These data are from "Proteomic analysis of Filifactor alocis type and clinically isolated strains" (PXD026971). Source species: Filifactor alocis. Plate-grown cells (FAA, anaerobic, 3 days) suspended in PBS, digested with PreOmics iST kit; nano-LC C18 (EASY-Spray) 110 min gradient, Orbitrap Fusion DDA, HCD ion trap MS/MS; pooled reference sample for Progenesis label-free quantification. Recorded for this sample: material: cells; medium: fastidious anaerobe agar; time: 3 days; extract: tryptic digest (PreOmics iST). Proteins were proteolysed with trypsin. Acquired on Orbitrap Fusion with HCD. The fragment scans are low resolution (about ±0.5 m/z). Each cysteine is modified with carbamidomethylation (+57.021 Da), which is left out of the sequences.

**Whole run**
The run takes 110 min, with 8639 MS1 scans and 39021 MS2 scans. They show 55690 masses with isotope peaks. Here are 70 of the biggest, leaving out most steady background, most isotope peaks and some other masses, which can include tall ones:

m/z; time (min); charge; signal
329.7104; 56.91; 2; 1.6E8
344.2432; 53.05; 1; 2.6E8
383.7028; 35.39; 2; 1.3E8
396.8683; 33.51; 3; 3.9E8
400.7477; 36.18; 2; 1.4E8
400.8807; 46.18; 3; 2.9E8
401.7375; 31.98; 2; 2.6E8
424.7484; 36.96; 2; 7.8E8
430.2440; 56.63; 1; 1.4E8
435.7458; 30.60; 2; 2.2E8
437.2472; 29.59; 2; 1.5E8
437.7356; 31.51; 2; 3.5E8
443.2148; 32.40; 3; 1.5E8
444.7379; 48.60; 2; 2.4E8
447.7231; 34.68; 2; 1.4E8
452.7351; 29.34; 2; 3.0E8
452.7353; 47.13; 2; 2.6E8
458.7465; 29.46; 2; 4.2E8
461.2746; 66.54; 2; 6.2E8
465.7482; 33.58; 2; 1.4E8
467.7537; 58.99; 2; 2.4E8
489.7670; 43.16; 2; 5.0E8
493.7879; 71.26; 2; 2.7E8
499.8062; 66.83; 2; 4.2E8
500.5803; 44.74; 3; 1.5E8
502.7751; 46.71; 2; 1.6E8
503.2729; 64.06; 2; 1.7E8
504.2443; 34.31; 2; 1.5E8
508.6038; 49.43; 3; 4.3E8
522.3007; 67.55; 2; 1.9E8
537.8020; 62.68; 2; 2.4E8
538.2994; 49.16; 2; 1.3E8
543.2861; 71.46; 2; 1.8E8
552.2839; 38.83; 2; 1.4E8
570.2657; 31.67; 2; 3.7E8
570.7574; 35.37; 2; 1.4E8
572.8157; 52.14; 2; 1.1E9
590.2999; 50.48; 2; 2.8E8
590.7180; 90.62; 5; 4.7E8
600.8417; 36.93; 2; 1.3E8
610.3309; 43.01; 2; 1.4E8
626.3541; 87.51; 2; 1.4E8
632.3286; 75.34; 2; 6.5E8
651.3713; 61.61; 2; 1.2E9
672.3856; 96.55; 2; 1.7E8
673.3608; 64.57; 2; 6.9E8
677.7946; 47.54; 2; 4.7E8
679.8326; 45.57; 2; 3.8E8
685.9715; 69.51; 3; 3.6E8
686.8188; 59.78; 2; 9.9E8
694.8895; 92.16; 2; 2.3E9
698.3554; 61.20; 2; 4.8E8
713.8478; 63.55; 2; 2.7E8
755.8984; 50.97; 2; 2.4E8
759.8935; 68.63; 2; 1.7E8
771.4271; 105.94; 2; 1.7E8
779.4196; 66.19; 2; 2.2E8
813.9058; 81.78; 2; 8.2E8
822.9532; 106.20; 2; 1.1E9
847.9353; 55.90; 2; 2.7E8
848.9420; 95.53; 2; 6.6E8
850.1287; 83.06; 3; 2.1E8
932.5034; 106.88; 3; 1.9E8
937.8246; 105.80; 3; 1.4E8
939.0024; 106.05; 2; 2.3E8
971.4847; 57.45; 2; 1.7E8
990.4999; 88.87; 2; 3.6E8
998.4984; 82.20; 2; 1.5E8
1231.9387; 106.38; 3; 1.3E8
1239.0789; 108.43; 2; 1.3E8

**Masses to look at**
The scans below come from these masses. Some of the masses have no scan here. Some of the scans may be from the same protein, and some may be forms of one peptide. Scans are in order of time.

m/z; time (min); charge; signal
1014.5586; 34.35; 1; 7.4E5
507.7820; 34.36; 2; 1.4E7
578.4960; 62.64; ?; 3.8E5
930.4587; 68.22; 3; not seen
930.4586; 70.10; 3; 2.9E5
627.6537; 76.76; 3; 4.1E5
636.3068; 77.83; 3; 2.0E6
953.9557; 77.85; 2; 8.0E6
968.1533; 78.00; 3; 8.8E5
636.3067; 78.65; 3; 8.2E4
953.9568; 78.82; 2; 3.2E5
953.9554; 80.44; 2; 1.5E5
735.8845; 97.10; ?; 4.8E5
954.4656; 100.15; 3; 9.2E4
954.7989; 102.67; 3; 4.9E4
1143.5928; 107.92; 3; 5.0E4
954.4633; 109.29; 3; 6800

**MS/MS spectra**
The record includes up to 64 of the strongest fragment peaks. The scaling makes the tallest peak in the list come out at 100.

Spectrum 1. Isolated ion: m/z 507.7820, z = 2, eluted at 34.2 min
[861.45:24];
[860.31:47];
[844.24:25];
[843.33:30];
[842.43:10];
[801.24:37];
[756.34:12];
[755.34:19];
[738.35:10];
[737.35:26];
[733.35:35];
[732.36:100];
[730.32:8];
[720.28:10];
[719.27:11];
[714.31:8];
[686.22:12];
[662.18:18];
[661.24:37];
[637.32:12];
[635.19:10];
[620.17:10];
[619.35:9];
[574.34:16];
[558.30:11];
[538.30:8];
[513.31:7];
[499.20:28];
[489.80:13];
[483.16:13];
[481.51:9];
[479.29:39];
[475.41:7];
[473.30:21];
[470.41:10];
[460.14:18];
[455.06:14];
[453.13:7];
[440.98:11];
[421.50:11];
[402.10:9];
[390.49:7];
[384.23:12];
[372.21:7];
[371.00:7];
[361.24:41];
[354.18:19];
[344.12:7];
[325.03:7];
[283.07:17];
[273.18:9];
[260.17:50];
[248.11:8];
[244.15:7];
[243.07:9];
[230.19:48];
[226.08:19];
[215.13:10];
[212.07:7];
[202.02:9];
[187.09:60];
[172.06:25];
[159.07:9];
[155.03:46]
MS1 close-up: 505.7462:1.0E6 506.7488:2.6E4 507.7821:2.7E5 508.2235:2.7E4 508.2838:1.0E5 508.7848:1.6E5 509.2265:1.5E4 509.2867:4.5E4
Assignments: b2 (155.03), y2 (260.17), b3 (283.07), y3-NH3 (344.12), b4 (354.18), y3 (361.24), y4 (460.14), y9 2+ (479.29), y5 (574.34), b7-NH3 (637.32), y6 (661.24), y6 M+1 (662.18), y7-H2O (714.31), y7 (732.36), y7 M+1 (733.35), b8-H2O (737.35), b8-H2O M+1 (738.35), b8 (755.34), b8 M+1 (756.34), y8-H2O (842.43), y8 (860.31), y8 M+1 (861.45)
Matches: {"GPQASNVTKL": 0.99}

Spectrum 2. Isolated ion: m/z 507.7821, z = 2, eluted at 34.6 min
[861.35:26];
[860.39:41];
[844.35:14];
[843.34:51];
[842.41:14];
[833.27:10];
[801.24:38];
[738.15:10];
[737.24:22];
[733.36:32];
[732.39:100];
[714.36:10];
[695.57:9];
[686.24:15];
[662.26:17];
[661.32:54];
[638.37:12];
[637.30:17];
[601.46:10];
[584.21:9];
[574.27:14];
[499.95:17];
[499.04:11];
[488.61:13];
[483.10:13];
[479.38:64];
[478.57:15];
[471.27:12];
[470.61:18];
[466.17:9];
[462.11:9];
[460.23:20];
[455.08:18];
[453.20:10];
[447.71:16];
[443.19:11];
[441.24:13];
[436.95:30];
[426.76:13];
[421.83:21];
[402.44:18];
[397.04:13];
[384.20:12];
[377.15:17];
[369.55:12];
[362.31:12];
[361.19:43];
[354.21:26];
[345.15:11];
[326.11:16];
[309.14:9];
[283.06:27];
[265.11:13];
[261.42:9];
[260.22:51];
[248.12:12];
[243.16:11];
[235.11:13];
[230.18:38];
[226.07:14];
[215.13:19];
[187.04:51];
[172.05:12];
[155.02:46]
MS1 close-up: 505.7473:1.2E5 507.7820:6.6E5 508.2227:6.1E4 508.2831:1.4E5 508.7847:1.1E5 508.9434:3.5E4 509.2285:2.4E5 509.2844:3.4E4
The same precursor as scan 1 and at about the same time. The peaks in common include scan 1's y2, y3, y4, y5, y6, y7, y8 and y9 2+.
Assignments: b2 (155.02), y2 (260.22), b3-H2O (265.11), b3 (283.06), a4 (326.11), b4 (354.21), y3 (361.19), y3 M+1 (362.31), b5 (441.24), y4-NH3 (443.19), y4 (460.23), y9 2+ (479.38), y5 (574.27), y6 (661.32), y6 M+1 (662.26), y7-H2O (714.36), y7 (732.39), y7 M+1 (733.36), b8-H2O (737.24), b8-H2O M+1 (738.15), y8-H2O (842.41), y8 (860.39), y8 M+1 (861.35)
Matches: {"GPQASNVTKL": 0.99}

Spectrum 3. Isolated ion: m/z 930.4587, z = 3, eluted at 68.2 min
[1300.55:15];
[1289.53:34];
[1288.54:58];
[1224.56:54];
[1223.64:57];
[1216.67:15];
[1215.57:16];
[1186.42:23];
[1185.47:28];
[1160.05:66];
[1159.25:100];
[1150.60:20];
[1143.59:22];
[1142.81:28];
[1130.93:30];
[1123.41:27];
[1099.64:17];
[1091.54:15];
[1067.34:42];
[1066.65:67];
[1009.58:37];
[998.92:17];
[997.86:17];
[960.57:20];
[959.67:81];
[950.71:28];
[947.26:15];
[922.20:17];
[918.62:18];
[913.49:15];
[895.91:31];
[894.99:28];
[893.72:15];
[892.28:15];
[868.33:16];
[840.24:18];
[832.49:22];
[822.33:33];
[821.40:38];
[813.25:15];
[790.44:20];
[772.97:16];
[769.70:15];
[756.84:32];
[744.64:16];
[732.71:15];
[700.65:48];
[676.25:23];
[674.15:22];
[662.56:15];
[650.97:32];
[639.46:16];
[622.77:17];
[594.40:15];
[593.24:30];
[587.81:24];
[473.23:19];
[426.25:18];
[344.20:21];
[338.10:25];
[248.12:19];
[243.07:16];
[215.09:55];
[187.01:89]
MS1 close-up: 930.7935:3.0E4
Assignments: a2 (187.01), b2 (215.09), y2 (248.12), b3 (344.20), b4 (473.23), y13 2+ (650.97), y14 2+ (700.65), y15 2+ (756.84), y16 2+ (821.40), y17 2+ (894.99), y18-H2O 2+ (950.71), y18 2+ (959.67), y20 2+ (1066.65), y21 2+ (1130.93), y22 2+ (1159.25), y12 (1185.47), y12 M+1 (1186.42), y23 2+ (1223.64), y24 2+ (1288.54), y13 (1300.55)
Matches: {"TLEEGQDVEFEIVDGARGPQASNVTK": 0.99}

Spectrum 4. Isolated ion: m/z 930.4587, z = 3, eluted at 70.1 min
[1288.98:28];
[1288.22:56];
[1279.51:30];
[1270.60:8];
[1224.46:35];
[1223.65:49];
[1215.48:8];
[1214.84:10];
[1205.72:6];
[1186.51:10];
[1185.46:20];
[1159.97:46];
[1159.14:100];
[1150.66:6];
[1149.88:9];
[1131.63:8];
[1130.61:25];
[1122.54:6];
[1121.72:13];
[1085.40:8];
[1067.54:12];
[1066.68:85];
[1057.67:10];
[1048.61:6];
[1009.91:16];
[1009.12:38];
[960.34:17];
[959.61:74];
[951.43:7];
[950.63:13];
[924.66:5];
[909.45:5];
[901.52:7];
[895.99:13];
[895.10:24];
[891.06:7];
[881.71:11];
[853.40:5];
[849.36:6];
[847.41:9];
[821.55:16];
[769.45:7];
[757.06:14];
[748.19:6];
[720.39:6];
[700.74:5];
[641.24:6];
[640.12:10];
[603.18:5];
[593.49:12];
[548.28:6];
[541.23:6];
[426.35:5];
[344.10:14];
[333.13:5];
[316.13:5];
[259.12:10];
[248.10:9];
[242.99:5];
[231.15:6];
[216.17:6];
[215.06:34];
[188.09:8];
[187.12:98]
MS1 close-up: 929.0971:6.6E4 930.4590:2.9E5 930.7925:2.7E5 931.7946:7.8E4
The same precursor as scan 3, but 2 min later. Shared peaks include that scan's y16 2+, y17 2+, y18 2+, y20 2+, y21 2+, y22 2+, y23 2+ and y24 2+.
Assignments: a2 (187.12), b2 (215.06), y2 (248.10), a3 (316.13), b3 (344.10), y5 (548.28), y12 2+ (593.49), y18 3+ or b6-H2O (640.12), y15 2+ (757.06), y16 2+ (821.55), y17 2+ (895.10), y9 (901.52), parent-H2O 3+ (924.66), y18-H2O 2+ (950.63), y18 2+ (959.61), y19 2+ (1009.12), y10 or y20-H2O 2+ (1057.67), y20 2+ (1066.68), b21 2+ or y21-H2O 2+ (1121.72), y21 2+ (1130.61), y22 2+ (1159.14), y12 (1185.46), y12 M+1 (1186.51), y23 2+ (1223.65), y24-NH3 2+ or y24-H2O 2+ (1279.51), y24 2+ (1288.22)
Matches: {"TLEEGQDVEFEIVDGARGPQASNVTK": 0.99}

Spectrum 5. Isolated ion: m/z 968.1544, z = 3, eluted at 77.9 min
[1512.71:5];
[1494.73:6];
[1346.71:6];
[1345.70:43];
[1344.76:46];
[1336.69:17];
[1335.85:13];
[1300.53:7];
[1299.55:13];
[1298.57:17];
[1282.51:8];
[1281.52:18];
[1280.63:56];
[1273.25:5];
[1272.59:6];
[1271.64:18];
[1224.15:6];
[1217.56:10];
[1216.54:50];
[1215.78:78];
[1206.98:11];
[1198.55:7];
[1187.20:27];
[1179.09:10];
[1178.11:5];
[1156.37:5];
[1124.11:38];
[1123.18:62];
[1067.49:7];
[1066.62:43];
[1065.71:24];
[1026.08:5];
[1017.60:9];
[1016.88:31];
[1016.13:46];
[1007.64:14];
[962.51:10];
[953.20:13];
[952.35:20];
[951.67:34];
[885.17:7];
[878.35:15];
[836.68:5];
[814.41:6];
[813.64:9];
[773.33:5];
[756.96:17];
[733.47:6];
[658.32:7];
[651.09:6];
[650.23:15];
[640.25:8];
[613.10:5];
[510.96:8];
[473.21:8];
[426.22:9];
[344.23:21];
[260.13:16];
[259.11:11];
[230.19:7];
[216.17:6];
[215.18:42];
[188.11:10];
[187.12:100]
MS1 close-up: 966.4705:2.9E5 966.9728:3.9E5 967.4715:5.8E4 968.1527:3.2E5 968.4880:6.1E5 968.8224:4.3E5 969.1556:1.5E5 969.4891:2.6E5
Against scan 3, the neutral mass is about 113.09 Da heavier. Shared peaks include scan 3's b2 and b4. Moved by the same mass, divided by the ion's charge: scan 3's y12 to 1298.57 (y13 here), y14 2+ to 756.96 (y15 2+ here), y15 2+ to 813.64 (y16 2+ here), y16 2+ to 878.35 (y17 2+ here), y17 2+ to 951.67 (y18 2+ here).
Assignments: a2 (187.12), b2 (215.18), y2 (260.13), b3 or y3-NH3 (344.23), b4 (473.21), b6-H2O (640.25), y13 2+ (650.23), b6 (658.32), y15 2+ (756.96), b7 (773.33), y16 2+ (813.64), y17 2+ (878.35), y18 2+ (951.67), parent-H2O 3+ (962.51), y19 2+ (1016.13), y20 2+ (1065.71), y21 2+ (1123.18), y22-H2O 2+ (1178.11), y22 2+ (1187.20), y23 2+ (1215.78), y24 2+ (1280.63), y13 (1298.57), y13 M+1 (1299.55), y25-H2O 2+ (1335.85), y25 2+ (1344.76), y15-H2O (1494.73), y15 (1512.71)
Matches: {"TLEEGQDVEFEIVDGARGPQASNVTKL": 0.99}

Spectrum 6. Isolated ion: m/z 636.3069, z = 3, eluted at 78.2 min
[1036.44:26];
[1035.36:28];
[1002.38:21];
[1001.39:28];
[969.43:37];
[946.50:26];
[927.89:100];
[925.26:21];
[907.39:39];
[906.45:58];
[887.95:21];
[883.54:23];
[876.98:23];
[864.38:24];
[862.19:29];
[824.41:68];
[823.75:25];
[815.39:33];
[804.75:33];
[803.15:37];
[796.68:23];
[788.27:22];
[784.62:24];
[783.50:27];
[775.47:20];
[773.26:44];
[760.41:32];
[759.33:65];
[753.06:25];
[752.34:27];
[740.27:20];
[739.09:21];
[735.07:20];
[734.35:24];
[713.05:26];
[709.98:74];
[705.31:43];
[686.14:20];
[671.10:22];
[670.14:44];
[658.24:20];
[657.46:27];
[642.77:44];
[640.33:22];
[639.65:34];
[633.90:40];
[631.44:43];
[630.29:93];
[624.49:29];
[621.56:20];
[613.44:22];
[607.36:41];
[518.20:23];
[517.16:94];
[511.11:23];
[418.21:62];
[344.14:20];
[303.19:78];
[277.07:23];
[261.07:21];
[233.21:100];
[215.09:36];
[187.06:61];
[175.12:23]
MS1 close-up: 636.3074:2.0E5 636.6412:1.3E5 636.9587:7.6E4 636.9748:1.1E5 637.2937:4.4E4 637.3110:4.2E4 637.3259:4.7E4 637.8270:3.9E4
Relative to scan 3, the neutral mass is about 882.46 Da lighter. The peaks in common include that scan's b2 and b3. Moved by the same mass: scan 3's y12 to 303.19 (y3 here), y13 to 418.21 (y4 here).
Assignments: y1 (175.12), a2 (187.06), b2 (215.09), y3 (303.19), b3 (344.14), y4 (418.21), y5 (517.16), y6 (630.29), y6 M+1 (631.44), b11 2+ (639.65), b6-H2O (640.33), y7 (759.33), y7 M+1 (760.41), b7 (773.26), b14 2+ (803.15), y8 (906.45), y8 M+1 (907.39), b9 (1001.39), b9 M+1 (1002.38), y9 (1035.36)
Matches: {"TLEEGQDVEFEIVDGAR": 0.99}

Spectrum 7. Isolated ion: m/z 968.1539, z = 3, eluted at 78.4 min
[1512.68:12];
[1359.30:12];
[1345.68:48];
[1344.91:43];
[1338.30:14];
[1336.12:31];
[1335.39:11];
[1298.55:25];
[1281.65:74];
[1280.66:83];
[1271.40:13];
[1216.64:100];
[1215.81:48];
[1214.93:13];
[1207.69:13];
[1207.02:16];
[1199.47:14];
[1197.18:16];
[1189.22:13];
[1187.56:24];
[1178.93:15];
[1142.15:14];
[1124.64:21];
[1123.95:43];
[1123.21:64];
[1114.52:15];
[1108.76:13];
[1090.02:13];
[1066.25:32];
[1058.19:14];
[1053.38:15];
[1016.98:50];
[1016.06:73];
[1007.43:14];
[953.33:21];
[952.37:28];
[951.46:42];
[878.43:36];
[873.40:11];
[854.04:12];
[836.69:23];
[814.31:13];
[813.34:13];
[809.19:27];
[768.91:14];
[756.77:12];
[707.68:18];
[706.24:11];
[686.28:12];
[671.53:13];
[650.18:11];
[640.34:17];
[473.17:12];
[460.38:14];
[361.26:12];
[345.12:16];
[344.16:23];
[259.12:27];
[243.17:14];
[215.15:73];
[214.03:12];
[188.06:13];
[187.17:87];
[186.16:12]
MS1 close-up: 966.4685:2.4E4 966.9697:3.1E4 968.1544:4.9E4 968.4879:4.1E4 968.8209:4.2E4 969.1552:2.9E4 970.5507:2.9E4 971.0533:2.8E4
Same precursor as scan 5 and at about the same time. Recurring here: scan 5's y16 2+, y17 2+, y18 2+, y19 2+, y21 2+, y22 2+, y23 2+ and y25 2+.
Assignments: a2 (187.17), b2 (215.15), y2-NH3 (243.17), b3 (344.16), y3 (361.26), y4 (460.38), b4 (473.17), b6-H2O (640.34), y13 2+ (650.18), y14 2+ (707.68), y15 2+ (756.77), y16 2+ (813.34), y24 3+ (854.04), y17 2+ (878.43), y18 2+ (951.46), y19 2+ (1016.06), y21 2+ (1123.21), y22 2+ (1187.56), y23 2+ (1215.81), b24 2+ or y24-H2O 2+ (1271.40), y13 (1298.55), y25 2+ (1344.91), y15 (1512.68)
Matches: {"TLEEGQDVEFEIVDGARGPQASNVTKL": 0.99}

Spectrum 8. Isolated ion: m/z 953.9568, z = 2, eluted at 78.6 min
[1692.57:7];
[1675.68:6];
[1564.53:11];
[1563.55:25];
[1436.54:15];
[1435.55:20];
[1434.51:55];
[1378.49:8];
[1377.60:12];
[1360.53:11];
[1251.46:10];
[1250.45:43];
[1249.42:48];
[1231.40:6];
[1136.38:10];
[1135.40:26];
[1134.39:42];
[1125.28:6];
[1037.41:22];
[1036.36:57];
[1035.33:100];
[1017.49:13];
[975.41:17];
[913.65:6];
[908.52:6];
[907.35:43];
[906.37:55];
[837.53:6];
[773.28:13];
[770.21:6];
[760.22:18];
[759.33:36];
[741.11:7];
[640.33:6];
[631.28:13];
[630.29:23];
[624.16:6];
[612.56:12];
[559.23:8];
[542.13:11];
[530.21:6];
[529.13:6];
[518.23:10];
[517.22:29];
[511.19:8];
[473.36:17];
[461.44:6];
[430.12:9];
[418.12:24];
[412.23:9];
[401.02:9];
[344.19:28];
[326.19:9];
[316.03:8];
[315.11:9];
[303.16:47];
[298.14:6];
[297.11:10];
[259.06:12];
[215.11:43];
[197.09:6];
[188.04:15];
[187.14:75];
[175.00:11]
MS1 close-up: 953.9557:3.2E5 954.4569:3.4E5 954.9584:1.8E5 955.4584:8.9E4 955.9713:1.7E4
Same neutral mass as scan 6, at another charge and at about the same time. The peaks in common include that scan's y1, y3, y4, y5, y6, y7, y8 and y9.
Assignments: y1 (175.00), a2 (187.14), b2-H2O (197.09), b2 (215.11), y3 (303.16), b3-H2O (326.19), b3 (344.19), y4-NH3 (401.02), y4 (418.12), b4 (473.36), y5 (517.22), y5 M+1 (518.23), y6 (630.29), b6-H2O (640.33), y7 (759.33), y7 M+1 (760.22), b7 (773.28), y8 (906.37), y9-H2O (1017.49), y9 (1035.33), y9 M+1 (1036.36), y10 (1134.39), y10 M+1 (1135.40), y11-H2O (1231.40), y11 (1249.42), y11 M+1 (1250.45), y12-NH3 (1360.53), y12 (1377.60), y12 M+1 (1378.49), y13 (1434.51), y13 M+1 (1435.55), y14 (1563.55), y14 M+1 (1564.53), y15-NH3 (1675.68), y15 (1692.57)
Matches: {"TLEEGQDVEFEIVDGAR": 0.99}

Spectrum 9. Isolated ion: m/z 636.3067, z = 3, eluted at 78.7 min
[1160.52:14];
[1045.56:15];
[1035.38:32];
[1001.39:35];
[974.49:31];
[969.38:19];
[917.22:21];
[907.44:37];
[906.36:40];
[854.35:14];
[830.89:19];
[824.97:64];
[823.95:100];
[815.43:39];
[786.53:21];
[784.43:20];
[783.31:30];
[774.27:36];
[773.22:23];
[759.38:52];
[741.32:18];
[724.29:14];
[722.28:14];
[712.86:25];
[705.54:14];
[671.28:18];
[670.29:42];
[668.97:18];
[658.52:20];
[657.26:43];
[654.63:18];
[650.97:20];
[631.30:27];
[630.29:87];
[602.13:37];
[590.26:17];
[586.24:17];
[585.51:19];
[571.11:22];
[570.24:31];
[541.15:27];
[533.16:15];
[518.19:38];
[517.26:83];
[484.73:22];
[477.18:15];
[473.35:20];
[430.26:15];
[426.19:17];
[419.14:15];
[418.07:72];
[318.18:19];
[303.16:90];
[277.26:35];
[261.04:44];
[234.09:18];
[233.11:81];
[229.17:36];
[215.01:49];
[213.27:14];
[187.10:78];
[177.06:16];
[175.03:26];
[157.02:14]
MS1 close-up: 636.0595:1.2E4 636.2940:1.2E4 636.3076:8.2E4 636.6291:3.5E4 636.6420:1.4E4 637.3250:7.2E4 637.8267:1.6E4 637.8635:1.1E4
The same precursor as scan 6 and at about the same time. The peaks in common include that scan's y1, y3, y4, y5, y6, y7, y8 and y9.
Assignments: y1-H2O (157.02), y1 (175.03), a2 (187.10), b2 (215.01), y3 (303.16), y4 (418.07), y4 M+1 (419.14), y5 (517.26), y6 (630.29), y6 M+1 (631.30), y7-H2O (741.32), y7 (759.38), b7 (773.22), b8-H2O (854.35), y8 (906.36), b9 (1001.39), y9 (1035.38)
Matches: {"TLEEGQDVEFEIVDGAR": 0.99}

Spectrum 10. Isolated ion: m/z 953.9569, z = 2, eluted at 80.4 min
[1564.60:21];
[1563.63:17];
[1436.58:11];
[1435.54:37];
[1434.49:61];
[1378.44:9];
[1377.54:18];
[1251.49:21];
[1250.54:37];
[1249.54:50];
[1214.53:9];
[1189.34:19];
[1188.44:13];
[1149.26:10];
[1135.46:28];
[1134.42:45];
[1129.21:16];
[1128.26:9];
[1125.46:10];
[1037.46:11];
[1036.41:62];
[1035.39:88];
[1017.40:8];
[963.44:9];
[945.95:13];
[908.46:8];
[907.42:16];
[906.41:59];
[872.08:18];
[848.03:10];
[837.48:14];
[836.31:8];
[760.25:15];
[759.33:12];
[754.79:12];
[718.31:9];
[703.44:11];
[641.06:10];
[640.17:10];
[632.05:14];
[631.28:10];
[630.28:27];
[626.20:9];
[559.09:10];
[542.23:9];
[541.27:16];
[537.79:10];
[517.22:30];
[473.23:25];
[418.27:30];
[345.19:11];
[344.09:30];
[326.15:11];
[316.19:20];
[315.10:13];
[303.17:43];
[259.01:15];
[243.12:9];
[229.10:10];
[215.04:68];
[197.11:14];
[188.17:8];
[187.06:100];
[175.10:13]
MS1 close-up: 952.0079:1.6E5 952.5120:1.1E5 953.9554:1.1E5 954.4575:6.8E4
Same precursor as scan 8, but 2 min later. Shared peaks include that scan's y7, y8, y9, y10, y11, y12, y13 and y14.
Assignments: y1 (175.10), a2 (187.06), b2-H2O (197.11), b2 (215.04), y2-NH3 (229.10), y3 (303.17), a3 (316.19), b3-H2O (326.15), b3 (344.09), y4 (418.27), b4 (473.23), y5 (517.22), y6 (630.28), y6 M+1 (631.28), b6-H2O (640.17), y13 2+ (718.31), y7 (759.33), y8 (906.41), y8 M+1 (907.42), y9-H2O (1017.40), y9 (1035.39), y9 M+1 (1036.41), y10 (1134.42), y10 M+1 (1135.46), y11 (1249.54), y11 M+1 (1250.54), y12 (1377.54), y12 M+1 (1378.44), y13 (1434.49), y13 M+1 (1435.54), y14 (1563.63), y14 M+1 (1564.60)
Matches: {"TLEEGQDVEFEIVDGAR": 0.99}

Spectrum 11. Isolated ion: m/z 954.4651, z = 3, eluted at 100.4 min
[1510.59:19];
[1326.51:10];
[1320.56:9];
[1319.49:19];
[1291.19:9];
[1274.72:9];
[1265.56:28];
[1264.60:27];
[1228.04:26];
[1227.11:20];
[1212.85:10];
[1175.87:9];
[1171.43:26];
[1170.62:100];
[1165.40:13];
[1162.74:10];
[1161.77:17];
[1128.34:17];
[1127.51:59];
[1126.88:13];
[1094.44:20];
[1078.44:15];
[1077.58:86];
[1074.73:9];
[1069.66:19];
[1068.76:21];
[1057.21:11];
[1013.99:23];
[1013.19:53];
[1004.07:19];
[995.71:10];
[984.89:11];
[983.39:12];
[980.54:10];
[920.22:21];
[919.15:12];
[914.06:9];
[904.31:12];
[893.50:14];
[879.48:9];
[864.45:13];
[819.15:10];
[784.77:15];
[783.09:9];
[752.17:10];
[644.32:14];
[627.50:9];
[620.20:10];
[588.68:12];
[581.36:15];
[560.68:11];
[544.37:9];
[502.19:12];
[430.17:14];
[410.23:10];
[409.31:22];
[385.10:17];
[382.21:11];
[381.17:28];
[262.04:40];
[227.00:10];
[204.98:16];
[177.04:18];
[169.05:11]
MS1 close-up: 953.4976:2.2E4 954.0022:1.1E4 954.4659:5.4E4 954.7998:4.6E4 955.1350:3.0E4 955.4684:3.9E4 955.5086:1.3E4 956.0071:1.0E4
Assignments: a2 (177.04), b2 (204.98), b3 (262.04), a4 (381.17), y5 (581.36), y8 (893.50), y16 2+ (920.22), y9 (980.54), b18 2+ or y17 2+ (984.89), y18-H2O 2+ (1004.07), y18 2+ (1013.19), y19 2+ (1077.58), y20 2+ (1126.88), y10 (1127.51), y10 M+1 (1128.34), y21 2+ (1170.62), y22 2+ (1227.11), y11 (1264.60), y13 (1510.59)
Matches: {"GFGFISVEGENDVFVHFSAIQTEGFK": 0.99}

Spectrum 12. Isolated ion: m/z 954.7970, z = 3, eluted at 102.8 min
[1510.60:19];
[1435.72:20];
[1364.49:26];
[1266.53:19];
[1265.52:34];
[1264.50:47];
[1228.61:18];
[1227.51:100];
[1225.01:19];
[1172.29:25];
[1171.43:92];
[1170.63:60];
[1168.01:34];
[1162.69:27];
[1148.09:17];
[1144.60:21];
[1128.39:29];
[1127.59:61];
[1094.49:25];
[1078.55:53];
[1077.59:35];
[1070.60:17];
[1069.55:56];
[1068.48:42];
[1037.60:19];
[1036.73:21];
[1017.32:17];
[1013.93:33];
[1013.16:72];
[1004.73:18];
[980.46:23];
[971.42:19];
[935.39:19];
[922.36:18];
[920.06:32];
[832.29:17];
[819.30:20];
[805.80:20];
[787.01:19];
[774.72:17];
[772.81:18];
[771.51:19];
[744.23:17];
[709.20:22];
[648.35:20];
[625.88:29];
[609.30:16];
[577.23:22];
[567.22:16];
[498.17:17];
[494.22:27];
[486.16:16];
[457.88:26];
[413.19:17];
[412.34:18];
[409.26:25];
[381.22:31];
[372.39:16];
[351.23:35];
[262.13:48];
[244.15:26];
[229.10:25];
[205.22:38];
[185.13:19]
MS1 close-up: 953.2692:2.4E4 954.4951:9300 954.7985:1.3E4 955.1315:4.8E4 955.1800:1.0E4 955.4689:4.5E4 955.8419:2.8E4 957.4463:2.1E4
Assignments: b2 or b4 2+ (205.22), b3-H2O (244.15), b3 (262.13), y3 (351.23), a4 (381.22), b4 (409.26), b6 (609.30), y14 2+ (805.80), y16 2+ (920.06), y9 (980.46), y18 2+ (1013.16), y19 2+ (1077.59), y10 (1127.59), y21 2+ (1170.63), y22 2+ (1227.51), y11 (1264.50), y11 M+1 (1265.52)
Matches: {"GFGFISVEGENDVFVHFSAIQTEGFK as its M+1 isotope": 0.90}

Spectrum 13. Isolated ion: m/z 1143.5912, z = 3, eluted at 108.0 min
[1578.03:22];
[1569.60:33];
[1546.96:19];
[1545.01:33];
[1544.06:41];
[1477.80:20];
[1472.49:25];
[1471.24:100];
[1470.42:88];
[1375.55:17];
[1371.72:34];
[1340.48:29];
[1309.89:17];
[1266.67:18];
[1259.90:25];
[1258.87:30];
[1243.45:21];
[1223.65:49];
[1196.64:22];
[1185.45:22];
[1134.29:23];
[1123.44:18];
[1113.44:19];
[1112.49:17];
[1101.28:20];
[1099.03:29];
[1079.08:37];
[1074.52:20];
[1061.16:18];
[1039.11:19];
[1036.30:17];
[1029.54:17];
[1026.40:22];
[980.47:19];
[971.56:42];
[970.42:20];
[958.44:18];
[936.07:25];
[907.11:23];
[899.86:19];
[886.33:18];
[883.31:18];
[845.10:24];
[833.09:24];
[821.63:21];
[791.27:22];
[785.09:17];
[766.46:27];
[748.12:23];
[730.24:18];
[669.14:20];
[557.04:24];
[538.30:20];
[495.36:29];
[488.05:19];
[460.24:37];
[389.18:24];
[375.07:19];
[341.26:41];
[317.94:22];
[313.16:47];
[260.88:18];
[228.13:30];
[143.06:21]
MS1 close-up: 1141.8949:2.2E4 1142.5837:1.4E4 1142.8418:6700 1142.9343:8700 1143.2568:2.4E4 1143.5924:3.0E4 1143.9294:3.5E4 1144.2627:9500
Assignments: no ion series assigned
Matches: unassigned

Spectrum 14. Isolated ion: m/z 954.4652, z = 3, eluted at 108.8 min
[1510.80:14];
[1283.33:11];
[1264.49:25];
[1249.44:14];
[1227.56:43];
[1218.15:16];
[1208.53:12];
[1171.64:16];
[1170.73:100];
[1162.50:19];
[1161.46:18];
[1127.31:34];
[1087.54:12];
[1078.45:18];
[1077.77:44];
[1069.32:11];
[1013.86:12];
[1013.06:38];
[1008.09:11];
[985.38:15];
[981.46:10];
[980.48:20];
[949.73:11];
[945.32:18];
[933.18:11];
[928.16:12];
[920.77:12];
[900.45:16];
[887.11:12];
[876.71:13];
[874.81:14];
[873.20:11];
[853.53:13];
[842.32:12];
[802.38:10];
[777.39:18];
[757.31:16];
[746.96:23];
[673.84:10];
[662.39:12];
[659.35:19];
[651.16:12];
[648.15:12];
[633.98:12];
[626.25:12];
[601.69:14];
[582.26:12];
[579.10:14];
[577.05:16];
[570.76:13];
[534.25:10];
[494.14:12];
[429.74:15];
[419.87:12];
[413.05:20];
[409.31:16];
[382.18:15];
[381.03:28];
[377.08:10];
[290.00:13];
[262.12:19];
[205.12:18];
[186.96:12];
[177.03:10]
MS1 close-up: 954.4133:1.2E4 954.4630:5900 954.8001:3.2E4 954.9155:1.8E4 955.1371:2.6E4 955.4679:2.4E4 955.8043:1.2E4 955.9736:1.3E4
The same precursor as scan 11, but 8 min later. Shared peaks include that scan's y9, y11, y13, y18 2+, y19 2+, y20 2+, y21 2+ and y22 2+.
Assignments: a2 (177.03), b2 (205.12), b3 (262.12), b4 (409.31), y9 (980.48), y9 M+1 (981.46), b18 2+ (985.38), y18 2+ (1013.06), y19 2+ (1077.77), y20 2+ (1127.31), y21 2+ (1170.73), y22 2+ (1227.56), y11 (1264.49), y13 (1510.80)
Matches: {"GFGFISVEGENDVFVHFSAIQTEGFK": 0.90}

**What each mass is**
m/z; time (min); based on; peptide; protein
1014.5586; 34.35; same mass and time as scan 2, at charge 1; GPQASNVTKL; cspA
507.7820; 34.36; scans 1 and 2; GPQASNVTKL; cspA
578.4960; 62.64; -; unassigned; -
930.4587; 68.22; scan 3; TLEEGQDVEFEIVDGARGPQASNVTK; cspA
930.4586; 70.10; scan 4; TLEEGQDVEFEIVDGARGPQASNVTK; cspA
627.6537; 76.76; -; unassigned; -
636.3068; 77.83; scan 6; TLEEGQDVEFEIVDGAR; cspA
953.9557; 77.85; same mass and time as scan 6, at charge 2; TLEEGQDVEFEIVDGAR; cspA
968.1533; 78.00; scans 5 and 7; TLEEGQDVEFEIVDGARGPQASNVTKL; cspA
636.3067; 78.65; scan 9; TLEEGQDVEFEIVDGAR; cspA
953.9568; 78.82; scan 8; TLEEGQDVEFEIVDGAR; cspA
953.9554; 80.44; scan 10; TLEEGQDVEFEIVDGAR; cspA
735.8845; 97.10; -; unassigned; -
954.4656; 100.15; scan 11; GFGFISVEGENDVFVHFSAIQTEGFK; cspA
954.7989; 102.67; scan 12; GFGFISVEGENDVFVHFSAIQTEGFK as its M+1 isotope; cspA
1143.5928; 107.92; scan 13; unassigned; -
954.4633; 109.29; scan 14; GFGFISVEGENDVFVHFSAIQTEGFK; cspA

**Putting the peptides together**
- Scans 1, 2, 3, 4, 5, 6, 7, 8, 9, 10, 11, 12 and 14: 5 peptides of Cold shock protein CspA (cspA, D6GPI2). These scans cover residues 14-66 of its 66 residues.